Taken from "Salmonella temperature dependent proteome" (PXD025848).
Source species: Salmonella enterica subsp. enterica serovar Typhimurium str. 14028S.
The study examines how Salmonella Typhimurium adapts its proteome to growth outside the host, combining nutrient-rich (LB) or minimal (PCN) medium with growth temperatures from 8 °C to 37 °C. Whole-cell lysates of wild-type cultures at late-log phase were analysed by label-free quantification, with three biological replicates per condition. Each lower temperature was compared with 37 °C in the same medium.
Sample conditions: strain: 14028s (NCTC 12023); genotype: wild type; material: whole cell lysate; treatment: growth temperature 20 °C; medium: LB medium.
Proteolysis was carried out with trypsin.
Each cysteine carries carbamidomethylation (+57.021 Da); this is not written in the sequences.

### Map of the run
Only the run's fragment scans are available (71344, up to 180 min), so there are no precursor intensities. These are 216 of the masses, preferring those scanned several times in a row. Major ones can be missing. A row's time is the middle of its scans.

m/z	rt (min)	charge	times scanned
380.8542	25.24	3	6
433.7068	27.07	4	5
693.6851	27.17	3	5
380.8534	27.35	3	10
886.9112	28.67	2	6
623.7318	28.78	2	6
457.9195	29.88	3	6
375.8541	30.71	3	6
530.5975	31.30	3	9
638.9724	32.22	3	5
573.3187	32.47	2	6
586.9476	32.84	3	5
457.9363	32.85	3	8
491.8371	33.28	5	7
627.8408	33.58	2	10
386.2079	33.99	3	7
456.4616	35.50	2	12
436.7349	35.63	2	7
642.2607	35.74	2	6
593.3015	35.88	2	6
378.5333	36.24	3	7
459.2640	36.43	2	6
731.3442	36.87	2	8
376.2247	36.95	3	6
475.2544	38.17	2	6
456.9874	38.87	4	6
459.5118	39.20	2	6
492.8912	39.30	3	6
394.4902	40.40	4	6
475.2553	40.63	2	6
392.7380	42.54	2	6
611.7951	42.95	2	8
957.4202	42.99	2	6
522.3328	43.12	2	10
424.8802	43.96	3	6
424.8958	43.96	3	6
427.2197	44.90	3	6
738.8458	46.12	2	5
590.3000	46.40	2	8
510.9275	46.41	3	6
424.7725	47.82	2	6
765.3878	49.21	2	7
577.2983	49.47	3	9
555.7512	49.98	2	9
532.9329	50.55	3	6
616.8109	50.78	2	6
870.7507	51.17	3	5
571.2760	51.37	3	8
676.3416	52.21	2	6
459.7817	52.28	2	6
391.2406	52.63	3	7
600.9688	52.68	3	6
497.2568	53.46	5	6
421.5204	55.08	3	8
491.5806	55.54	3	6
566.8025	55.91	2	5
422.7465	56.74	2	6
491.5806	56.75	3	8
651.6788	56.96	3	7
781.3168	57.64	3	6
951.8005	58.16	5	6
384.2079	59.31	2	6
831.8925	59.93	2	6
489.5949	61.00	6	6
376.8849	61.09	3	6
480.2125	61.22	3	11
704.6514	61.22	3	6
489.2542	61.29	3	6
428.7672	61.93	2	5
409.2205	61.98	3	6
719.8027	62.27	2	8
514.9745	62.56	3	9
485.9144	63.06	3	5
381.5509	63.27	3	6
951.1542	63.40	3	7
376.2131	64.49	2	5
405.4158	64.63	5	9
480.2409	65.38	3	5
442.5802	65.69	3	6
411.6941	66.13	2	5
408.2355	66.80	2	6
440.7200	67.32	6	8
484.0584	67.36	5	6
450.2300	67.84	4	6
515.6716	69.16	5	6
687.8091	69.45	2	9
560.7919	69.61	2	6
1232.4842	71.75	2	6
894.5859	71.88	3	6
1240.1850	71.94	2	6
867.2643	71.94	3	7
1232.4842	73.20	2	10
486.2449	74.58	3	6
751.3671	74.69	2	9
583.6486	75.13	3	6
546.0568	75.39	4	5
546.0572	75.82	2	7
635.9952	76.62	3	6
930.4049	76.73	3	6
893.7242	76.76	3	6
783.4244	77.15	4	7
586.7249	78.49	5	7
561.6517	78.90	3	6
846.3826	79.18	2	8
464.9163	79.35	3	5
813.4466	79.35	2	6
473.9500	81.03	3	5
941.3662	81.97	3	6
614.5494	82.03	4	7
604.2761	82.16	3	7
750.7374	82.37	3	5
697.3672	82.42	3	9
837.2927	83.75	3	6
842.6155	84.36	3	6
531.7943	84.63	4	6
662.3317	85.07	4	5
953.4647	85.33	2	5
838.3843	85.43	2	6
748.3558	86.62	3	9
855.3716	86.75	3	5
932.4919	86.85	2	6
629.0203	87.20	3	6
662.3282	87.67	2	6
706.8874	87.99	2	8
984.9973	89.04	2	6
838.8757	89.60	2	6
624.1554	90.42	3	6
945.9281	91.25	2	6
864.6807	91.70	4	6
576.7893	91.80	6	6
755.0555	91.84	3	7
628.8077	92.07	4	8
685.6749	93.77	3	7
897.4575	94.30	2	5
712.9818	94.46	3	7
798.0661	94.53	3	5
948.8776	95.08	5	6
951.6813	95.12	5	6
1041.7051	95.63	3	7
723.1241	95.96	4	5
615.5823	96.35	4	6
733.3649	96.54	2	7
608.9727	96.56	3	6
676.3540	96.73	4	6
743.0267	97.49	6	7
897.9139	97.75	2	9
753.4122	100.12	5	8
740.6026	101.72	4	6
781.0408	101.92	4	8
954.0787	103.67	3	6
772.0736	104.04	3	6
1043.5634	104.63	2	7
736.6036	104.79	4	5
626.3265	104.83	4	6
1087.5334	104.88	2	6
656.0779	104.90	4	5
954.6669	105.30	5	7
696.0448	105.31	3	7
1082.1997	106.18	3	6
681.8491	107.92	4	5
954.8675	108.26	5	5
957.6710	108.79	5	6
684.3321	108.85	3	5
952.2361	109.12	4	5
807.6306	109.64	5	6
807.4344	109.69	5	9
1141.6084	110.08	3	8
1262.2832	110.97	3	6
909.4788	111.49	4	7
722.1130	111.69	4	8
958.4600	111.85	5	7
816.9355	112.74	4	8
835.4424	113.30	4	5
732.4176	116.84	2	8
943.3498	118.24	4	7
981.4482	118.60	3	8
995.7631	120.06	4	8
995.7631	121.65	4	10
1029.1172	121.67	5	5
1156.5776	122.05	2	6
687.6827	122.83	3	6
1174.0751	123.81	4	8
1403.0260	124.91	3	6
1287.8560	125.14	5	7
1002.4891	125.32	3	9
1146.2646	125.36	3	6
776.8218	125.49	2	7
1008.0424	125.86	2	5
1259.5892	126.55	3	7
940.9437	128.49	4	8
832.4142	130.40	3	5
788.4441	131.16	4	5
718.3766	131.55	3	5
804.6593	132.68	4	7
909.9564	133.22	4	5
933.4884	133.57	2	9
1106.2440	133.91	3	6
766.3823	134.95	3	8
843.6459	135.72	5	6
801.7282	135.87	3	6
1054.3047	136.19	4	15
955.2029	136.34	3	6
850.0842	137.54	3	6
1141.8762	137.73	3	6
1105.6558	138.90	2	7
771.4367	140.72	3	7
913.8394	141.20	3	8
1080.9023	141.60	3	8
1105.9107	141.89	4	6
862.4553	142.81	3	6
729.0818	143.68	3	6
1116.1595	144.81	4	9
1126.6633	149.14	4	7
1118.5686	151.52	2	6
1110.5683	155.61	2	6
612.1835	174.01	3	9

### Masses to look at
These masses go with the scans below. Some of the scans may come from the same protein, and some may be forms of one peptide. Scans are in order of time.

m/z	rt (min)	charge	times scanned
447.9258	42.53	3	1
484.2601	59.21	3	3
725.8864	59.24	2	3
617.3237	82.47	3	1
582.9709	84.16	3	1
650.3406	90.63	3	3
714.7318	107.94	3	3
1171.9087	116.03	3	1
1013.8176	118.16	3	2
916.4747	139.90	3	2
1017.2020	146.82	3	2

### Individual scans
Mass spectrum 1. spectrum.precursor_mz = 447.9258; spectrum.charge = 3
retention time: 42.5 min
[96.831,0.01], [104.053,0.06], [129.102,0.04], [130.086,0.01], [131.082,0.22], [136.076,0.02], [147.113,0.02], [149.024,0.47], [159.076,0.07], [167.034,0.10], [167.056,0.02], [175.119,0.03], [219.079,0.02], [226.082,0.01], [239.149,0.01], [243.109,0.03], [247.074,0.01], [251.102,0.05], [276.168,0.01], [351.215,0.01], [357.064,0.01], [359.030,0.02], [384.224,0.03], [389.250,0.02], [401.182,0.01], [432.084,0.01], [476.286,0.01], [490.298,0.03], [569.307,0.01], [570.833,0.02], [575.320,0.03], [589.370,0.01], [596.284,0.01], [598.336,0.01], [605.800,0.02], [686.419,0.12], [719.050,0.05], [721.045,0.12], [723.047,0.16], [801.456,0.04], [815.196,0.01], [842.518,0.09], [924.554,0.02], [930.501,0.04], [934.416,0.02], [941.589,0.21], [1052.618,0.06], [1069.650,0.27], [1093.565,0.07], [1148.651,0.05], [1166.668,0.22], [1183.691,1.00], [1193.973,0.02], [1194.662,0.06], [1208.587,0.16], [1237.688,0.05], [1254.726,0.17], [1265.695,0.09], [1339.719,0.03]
Candidate: SANQVRPVTLTR
Conf.: secure
Fragment ions:
175.12,y1
276.17,y2
389.25,y3
490.30,y4
589.37,y5
686.42,y6
842.52,y7
941.59,y8
1069.65,y9
1183.69,y10
1254.73,y11
159.08,b2
401.18,b4
924.55,y8-NH3
1052.62,y9-NH3
1166.67,y10-NH3
575.32,b11-H2O^2
131.08,a2
243.11,NQ internal
Further peaks fit a co-eluting peptide: MDYEIRQEQK/3 at m/z 447.22, with y1 147.11, b2 247.07, y6 801.46, y7 930.50, y8 1093.57, y9 1208.59

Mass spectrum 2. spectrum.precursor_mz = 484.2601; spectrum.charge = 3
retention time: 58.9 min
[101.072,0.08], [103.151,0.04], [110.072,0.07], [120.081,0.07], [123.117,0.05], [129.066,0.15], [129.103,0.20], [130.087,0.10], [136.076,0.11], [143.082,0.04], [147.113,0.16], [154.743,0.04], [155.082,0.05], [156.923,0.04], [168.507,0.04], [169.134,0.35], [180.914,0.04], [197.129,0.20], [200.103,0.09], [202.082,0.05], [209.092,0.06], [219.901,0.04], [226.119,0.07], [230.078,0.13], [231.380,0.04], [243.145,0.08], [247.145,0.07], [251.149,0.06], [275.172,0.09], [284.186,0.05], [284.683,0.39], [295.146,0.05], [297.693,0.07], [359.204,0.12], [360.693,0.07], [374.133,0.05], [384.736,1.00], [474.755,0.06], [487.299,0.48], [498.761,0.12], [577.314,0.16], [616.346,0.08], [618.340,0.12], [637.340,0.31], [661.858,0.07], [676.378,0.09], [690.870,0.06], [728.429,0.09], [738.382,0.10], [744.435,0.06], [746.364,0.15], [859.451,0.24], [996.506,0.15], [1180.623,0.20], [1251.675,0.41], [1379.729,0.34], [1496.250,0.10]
Candidate: AGAAALHIEDQVGAK
Conf.: secure
Fragment ions:
147.11,y1
275.17,y3
746.36,y7
859.45,y8
996.51,y9
498.76,y9^2
1180.62,y11
1251.68,y12
661.86,y13^2
1379.73,y14
129.07,b2
200.10,b3
129.10,y1-H2O
130.09,y1-NH3
101.07,a2
110.07,Imm-H

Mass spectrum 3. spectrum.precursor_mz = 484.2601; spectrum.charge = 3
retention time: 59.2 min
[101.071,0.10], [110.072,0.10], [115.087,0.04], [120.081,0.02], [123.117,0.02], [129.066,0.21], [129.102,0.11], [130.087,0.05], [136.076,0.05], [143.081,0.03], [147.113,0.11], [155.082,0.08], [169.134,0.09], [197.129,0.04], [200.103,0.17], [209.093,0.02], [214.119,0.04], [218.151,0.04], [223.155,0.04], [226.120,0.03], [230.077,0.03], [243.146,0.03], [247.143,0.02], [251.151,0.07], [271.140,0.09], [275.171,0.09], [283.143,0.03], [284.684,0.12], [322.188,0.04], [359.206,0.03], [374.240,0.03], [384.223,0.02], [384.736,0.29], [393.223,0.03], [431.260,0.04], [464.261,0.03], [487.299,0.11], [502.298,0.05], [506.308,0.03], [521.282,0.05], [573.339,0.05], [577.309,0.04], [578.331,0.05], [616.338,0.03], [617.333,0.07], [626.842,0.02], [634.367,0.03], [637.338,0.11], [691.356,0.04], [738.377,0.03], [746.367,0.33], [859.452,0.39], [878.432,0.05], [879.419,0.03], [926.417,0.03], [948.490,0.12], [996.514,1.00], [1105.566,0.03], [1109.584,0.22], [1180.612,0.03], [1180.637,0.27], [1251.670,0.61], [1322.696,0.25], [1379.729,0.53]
The same precursor as scan 2 and at about the same time. Recurring here: that scan's y1, y3, y7, y8, y9, y11, y12 and y14.
Candidate: AGAAALHIEDQVGAK
Conf.: secure
Fragment ions:
147.11,y1
218.15,y2
275.17,y3
374.24,y4
502.30,y5
746.37,y7
859.45,y8
996.51,y9
1180.64,y11
1251.67,y12
1322.70,y13
1379.73,y14
129.07,b2
200.10,b3
271.14,b4
129.10,y1-H2O
130.09,y1-NH3
101.07,a2
243.15,a4
115.09,AA-CO internal
143.08,AA internal
214.12,AAA internal
223.16,LH-CO internal
251.15,LH internal
322.19,ALH internal
393.22,AALH internal
110.07,Imm-H

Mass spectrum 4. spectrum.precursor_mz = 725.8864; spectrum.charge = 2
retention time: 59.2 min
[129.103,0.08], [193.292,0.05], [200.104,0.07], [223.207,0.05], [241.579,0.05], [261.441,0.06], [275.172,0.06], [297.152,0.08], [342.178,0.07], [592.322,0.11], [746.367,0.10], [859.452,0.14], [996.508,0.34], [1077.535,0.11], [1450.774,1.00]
Same neutral mass as scan 2, in a different charge state and at about the same time. Shared peaks include scan 2's b3, y3, y7, y8 and y9.
Candidate: AGAAALHIEDQVGAK
Conf.: secure
Fragment ions:
275.17,y3
746.37,y7
859.45,y8
996.51,y9
200.10,b3
342.18,b5
592.32,b7
1077.54,b11
129.10,y1-H2O
1450.77,precursor

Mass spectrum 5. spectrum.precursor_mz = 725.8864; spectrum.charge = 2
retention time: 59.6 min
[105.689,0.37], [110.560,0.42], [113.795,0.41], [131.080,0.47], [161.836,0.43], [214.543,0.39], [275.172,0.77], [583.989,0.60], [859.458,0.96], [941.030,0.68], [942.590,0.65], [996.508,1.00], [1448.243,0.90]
Same precursor as scan 4 and at about the same time. Recurring here: that scan's y3, y8 and y9.
Candidate: AGAAALHIEDQVGAK
Conf.: uncertain
Fragment ions:
275.17,y3
859.46,y8
996.51,y9

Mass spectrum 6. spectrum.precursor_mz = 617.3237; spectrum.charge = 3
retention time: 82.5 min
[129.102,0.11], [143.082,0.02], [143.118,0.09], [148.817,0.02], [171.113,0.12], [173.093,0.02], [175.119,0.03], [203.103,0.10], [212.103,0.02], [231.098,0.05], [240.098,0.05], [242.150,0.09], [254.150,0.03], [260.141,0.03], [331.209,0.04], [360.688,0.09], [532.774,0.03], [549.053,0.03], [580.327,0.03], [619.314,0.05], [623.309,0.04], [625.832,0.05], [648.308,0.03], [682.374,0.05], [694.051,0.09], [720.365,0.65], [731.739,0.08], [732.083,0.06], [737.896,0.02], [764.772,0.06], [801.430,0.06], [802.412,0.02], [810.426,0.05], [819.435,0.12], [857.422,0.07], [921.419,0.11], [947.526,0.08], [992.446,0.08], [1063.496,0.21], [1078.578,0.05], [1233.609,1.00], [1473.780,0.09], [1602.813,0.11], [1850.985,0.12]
Candidate: TEQQLTAMKVPYEVGR
Conf.: secure
Fragment ions:
175.12,y1
331.21,y3
623.31,y5
720.37,y6
360.69,y6^2
819.44,y7
947.53,y8
1078.58,y9
625.83,y11^2
682.37,y12^2
810.43,y14^2
231.10,b2
801.43,y7-H2O
802.41,y7-NH3
1473.78,y13-H2O
737.90,y13-NH3^2
203.10,a2
173.09,TA internal
260.14,MK internal
Further peaks fit a co-eluting peptide: AVAAGMNPM(ox)DLK/2 at m/z 617.30, with b2 171.11, b3 242.15, y5 619.31, y8 921.42, y10 1063.50

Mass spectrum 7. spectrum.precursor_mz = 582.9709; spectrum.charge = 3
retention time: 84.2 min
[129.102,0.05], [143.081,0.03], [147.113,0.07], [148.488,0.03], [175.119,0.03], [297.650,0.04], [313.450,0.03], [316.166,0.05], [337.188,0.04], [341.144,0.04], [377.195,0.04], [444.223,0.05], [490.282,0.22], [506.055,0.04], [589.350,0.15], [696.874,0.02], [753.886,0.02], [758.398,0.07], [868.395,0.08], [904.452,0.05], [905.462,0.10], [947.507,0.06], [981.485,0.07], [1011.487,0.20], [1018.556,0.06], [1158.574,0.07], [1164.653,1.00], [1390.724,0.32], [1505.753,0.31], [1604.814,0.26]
Candidate: AAVDARTDPNFVIMAR
Conf.: secure
Fragment ions:
175.12,y1
377.20,y3
490.28,y4
589.35,y5
947.51,y8
1390.72,y12
1505.75,y13
1604.81,y14
143.08,b2
1011.49,b10
316.17,IMA internal
444.22,DART internal

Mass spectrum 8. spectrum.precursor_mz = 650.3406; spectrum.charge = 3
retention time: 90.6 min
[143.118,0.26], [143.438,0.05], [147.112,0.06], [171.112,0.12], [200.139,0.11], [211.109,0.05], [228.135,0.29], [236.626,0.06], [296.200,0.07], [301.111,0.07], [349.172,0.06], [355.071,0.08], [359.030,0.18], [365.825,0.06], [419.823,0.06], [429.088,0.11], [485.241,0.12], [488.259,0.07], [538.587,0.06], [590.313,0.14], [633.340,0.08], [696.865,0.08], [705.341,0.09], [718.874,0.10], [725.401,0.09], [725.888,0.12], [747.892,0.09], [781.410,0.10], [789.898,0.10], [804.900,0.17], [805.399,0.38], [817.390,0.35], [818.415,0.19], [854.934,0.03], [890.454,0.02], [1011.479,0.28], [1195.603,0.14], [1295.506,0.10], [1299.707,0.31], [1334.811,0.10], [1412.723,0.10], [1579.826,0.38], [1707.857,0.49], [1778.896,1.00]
Candidate: GLAEEGYRVAVVDIQSDK
Conf.: probable
Fragment ions:
147.11,y1
349.17,y3
590.31,y5
705.34,y6
789.90,y14^2
1707.86,y15
1778.90,y16
171.11,b2
143.12,a2

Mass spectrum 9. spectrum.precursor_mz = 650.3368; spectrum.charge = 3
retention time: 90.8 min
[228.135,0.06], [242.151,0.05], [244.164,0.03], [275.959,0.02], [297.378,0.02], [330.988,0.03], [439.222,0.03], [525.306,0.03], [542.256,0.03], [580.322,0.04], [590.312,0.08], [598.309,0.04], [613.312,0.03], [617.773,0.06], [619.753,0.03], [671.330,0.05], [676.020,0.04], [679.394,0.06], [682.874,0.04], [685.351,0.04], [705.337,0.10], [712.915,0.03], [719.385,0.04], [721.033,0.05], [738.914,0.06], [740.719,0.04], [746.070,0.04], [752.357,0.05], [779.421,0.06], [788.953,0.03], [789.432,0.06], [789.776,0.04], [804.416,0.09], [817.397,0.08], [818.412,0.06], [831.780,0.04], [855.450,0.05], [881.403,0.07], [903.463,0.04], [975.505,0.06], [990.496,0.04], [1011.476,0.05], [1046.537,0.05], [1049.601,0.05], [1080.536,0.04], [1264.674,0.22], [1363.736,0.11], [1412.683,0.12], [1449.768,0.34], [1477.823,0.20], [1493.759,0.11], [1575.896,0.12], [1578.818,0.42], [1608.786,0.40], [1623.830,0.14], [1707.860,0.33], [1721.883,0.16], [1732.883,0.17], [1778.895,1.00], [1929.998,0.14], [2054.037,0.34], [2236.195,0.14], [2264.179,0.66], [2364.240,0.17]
Same precursor as scan 8 and at about the same time. The peaks in common include that scan's y5, y6, y15 and y16.
Candidate: GLAEEGYRVAVVDIQSDK
Conf.: secure
Fragment ions:
590.31,y5
705.34,y6
804.42,y7
903.46,y8
1449.77,y13
1578.82,y14
1707.86,y15
1778.90,y16
242.15,b3
975.51,b9
1046.54,b10
671.33,b13-H2O^2

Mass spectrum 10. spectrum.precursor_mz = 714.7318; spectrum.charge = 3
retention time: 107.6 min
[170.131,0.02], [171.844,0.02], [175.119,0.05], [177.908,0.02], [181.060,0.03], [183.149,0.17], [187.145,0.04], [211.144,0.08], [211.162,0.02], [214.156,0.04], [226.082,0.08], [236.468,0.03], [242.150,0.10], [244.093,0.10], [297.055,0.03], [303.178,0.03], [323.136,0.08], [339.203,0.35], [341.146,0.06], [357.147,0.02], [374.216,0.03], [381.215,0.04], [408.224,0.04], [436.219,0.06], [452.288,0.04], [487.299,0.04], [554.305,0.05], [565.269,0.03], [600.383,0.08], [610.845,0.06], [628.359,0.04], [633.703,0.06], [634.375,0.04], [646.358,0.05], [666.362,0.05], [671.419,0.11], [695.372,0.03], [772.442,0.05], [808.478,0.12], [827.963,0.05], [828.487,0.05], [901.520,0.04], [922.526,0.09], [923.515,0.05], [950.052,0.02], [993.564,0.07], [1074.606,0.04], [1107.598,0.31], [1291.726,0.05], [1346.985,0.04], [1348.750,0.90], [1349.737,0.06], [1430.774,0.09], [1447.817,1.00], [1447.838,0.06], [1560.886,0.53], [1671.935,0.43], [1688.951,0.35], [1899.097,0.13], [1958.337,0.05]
Candidate: ENPLQIVGAINANHALLAQR
Conf.: secure
Fragment ions:
175.12,y1
303.18,y2
374.22,y3
487.30,y4
600.38,y5
671.42,y6
808.48,y7
922.53,y8
993.56,y9
1107.60,y10
554.31,y10^2
610.85,y11^2
1291.73,y12
646.36,y12^2
1348.75,y13
1447.82,y14
1560.89,y15
1688.95,y16
901.52,y17^2
1899.10,y18
950.05,y18^2
633.70,y18^3
244.09,b2
341.15,b3
695.37,b6
666.36,y13-NH3^2
1430.77,y14-NH3
772.44,y15-NH3^2
1671.94,y16-NH3
226.08,b2-H2O
323.14,b3-H2O
436.22,b4-H2O
565.27,b5-NH3
183.15,PL-CO internal
211.14,PL internal
214.16,LQ-CO internal
242.15,LQ internal
339.20,PLQ internal
452.29,PLQI internal

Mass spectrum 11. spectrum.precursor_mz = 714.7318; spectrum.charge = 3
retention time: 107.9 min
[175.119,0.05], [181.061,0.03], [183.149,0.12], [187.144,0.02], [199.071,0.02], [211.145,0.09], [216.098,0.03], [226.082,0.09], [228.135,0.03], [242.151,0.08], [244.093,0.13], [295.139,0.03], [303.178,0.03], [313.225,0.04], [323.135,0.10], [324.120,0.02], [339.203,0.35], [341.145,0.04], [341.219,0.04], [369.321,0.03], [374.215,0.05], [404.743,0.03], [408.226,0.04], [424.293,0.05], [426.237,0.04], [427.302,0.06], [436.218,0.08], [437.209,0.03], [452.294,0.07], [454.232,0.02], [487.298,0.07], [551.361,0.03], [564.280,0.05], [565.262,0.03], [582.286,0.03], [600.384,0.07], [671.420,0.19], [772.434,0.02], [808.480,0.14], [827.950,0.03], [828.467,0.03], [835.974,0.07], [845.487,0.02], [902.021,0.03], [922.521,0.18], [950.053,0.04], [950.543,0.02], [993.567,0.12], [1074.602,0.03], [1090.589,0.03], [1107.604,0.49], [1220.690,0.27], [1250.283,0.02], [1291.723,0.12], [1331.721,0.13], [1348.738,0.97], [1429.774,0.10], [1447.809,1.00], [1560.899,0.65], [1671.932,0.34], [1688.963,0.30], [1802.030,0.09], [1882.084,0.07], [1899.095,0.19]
Same precursor as scan 10 and at about the same time. The peaks in common include scan 10's y10, y12, y13, y14, y15, y16, y18 and y18^2.
Candidate: ENPLQIVGAINANHALLAQR
Conf.: secure
Fragment ions:
175.12,y1
303.18,y2
374.22,y3
487.30,y4
600.38,y5
671.42,y6
808.48,y7
404.74,y7^2
922.52,y8
993.57,y9
1107.60,y10
1220.69,y11
1291.72,y12
1348.74,y13
1447.81,y14
1560.90,y15
1688.96,y16
1802.03,y17
1899.10,y18
950.05,y18^2
244.09,b2
341.15,b3
454.23,b4
582.29,b5
1331.72,y13-NH3
772.43,y15-NH3^2
1671.93,y16-NH3
1882.08,y18-NH3
226.08,b2-H2O
323.14,b3-H2O
324.12,b3-NH3
436.22,b4-H2O
564.28,b5-H2O
565.26,b5-NH3
216.10,a2
426.24,a4
183.15,PL-CO internal
211.15,PL internal
228.14,IN internal
242.15,LQ internal
339.20,PLQ internal
341.22,QIV internal

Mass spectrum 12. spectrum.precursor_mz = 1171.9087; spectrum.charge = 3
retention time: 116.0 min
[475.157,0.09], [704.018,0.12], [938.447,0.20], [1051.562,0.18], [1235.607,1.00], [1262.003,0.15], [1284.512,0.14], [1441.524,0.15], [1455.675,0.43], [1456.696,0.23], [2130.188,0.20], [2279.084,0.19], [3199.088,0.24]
Candidate: VNSMYQTALPHVYAVGDVIGYPSLASAAYDQGR
Conf.: uncertain
Fragment ions:
938.45,y9
1235.61,y12
1455.68,y14
2279.08,b21

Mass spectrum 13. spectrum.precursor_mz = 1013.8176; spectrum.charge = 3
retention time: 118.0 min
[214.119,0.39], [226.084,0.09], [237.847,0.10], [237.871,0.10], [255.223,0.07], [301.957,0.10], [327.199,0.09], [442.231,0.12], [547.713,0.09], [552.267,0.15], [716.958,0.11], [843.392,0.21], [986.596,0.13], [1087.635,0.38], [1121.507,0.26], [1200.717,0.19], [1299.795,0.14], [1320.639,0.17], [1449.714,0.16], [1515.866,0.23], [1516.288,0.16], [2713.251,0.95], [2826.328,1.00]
Candidate: NVIDIMQTRNELYESINYYQFEEK
Conf.: uncertain
Fragment ions:
552.27,y4
843.39,y6
2713.25,y21
2826.33,y22
214.12,b2
442.23,b4
Further peaks fit a co-eluting peptide: AEFYSEVLTLVVDGKEVK/2 at m/z 1013.54, with y9 986.60, y10 1087.64, y11 1200.72, y12 1299.80, y14 1515.87

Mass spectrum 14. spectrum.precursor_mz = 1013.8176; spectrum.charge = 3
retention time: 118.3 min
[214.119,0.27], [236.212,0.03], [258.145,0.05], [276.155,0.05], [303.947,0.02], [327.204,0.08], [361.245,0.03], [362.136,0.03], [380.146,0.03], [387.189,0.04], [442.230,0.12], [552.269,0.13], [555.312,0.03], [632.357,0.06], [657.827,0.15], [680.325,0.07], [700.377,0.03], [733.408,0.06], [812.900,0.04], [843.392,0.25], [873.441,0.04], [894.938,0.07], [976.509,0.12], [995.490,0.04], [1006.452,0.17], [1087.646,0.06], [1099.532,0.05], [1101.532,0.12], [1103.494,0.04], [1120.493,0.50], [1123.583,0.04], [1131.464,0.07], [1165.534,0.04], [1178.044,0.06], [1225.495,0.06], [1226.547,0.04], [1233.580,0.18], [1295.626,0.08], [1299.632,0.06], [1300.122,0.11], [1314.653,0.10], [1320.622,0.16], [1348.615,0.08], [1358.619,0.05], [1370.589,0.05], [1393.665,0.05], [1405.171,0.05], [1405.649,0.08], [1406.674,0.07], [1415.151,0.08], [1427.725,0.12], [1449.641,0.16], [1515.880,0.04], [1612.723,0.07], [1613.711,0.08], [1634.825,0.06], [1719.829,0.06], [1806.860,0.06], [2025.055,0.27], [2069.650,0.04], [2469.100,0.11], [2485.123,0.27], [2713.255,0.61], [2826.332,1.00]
Candidate: NVIDIMQTRNELYESINYYQFEEK
Conf.: secure
Fragment ions:
276.16,y2
552.27,y4
680.33,y5
843.39,y6
1006.45,y7
1120.49,y8
1233.58,y9
1320.62,y10
1449.64,y11
1612.72,y12
2485.12,y19
1299.63,y20^2
2713.26,y21
2826.33,y22
214.12,b2
327.20,b3
442.23,b4
555.31,b5
1314.65,b11
657.83,b11^2
1427.73,b12
1719.83,b14
1806.86,b15
258.15,y2-H2O
387.19,y3-H2O
1348.62,y21-NH3^2
1405.17,y22-NH3^2
894.94,b15-H2O^2
362.14,YES-H2O internal
380.15,YES internal

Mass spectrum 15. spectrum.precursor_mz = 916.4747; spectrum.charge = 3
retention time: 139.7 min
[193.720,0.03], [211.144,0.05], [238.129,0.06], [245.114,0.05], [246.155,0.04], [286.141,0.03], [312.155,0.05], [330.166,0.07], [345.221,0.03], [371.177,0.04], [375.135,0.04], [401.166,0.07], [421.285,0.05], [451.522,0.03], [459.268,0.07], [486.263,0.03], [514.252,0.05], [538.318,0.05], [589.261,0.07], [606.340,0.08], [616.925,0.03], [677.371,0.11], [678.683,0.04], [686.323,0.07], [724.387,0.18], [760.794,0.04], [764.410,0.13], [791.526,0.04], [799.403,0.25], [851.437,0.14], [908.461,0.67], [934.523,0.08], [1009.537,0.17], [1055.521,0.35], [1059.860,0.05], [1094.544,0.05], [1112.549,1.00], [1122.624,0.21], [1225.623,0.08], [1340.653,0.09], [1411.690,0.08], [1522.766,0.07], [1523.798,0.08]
Candidate: ITDVCPLPLLVDADIGFGSSAFNVAR
Conf.: secure
Fragment ions:
246.16,y2
345.22,y3
459.27,y4
606.34,y5
677.37,y6
764.41,y7
851.44,y8
908.46,y9
1055.52,y10
1112.55,y11
1225.62,y12
1340.65,y13
1411.69,y14
330.17,b3
589.26,b5
686.32,b6
799.40,b7
1009.54,b9
1122.62,b10
1522.77,b14
1094.54,y11-H2O
312.16,b3-H2O
211.14,PL internal
286.14,VDA internal
371.18,CPL internal
375.14,DVC internal
401.17,VDAD internal

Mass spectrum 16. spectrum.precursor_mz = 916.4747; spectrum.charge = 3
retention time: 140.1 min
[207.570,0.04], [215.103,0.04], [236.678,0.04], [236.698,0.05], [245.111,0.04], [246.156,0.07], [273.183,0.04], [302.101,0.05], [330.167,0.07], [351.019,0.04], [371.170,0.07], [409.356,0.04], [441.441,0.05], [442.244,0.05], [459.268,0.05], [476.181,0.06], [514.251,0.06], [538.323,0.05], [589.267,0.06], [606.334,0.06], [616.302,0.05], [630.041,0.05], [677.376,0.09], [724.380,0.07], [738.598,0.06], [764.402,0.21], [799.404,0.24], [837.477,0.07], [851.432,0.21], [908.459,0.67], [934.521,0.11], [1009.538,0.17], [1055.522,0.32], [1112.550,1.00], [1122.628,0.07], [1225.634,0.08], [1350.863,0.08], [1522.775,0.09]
Same precursor as scan 15 and at about the same time. The peaks in common include scan 15's y5, y6, y7, y8, y9, y10, y11 and y12.
Candidate: ITDVCPLPLLVDADIGFGSSAFNVAR
Conf.: secure
Fragment ions:
246.16,y2
459.27,y4
606.33,y5
677.38,y6
764.40,y7
851.43,y8
908.46,y9
1055.52,y10
1112.55,y11
1225.63,y12
330.17,b3
589.27,b5
799.40,b7
1009.54,b9
1122.63,b10
1522.78,b14
442.24,y4-NH3
215.10,DV internal
302.10,DAD internal
476.18,TDVC internal
538.32,PLLVD internal

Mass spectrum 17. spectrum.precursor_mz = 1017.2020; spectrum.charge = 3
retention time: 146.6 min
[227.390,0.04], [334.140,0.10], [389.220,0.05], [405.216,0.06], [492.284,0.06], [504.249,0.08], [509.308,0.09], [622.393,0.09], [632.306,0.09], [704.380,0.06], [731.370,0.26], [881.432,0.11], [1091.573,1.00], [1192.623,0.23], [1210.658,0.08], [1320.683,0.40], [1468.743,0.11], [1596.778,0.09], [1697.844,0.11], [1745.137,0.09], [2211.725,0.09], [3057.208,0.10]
Candidate: FADVAQVPILANITEFGATPLFTTDELR
Conf.: probable
Fragment ions:
881.43,y7
1091.57,y9
1192.62,y10
1320.68,y12
1596.78,y14
1697.84,y15
334.14,b3
504.25,b5
632.31,b6
731.37,b7
509.31,PILAN internal
622.39,PILANI internal

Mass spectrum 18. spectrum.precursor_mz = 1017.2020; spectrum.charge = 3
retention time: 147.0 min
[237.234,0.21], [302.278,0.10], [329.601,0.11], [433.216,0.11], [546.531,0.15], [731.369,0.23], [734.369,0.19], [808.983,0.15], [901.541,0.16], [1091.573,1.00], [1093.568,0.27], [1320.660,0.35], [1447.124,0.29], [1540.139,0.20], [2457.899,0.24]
Same precursor as scan 17 and at about the same time. Recurring here: scan 17's b7, y9 and y12.
Candidate: FADVAQVPILANITEFGATPLFTTDELR
Conf.: uncertain
Fragment ions:
734.37,y6
1091.57,y9
1320.66,y12
433.22,b4
731.37,b7

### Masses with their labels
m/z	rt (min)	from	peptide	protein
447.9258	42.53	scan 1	SANQVRPVTLTR	rph
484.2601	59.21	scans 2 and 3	AGAAALHIEDQVGAK	prpB
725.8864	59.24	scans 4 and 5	AGAAALHIEDQVGAK	prpB
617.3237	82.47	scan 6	TEQQLTAMKVPYEVGR	sthA
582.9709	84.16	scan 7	AAVDARTDPNFVIMAR	prpB
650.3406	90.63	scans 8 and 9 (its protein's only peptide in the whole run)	GLAEEGYRVAVVDIQSDK	srlD (rests on one peptide)
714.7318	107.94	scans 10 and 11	ENPLQIVGAINANHALLAQR	prpB
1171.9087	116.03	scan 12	VNSMYQTALPHVYAVGDVIGYPSLASAAYDQGR (uncertain)	sthA, if the peptide is right
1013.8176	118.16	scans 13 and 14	NVIDIMQTRNELYESINYYQFEEK	prpB
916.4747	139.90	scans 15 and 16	ITDVCPLPLLVDADIGFGSSAFNVAR	prpB
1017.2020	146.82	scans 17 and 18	FADVAQVPILANITEFGATPLFTTDELR	prpB

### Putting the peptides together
- Scans 2, 3, 4, 7, 10, 11, 14, 15, 16 and 17: 6 peptides of 2-methylisocitrate lyase (prpB, Q56062). These scans cover residues 17-36, 74-99, 107-121, 143-158, 199-226 and 262-285 of its 295 residues. Scans 5, 13 and 18 may belong here too.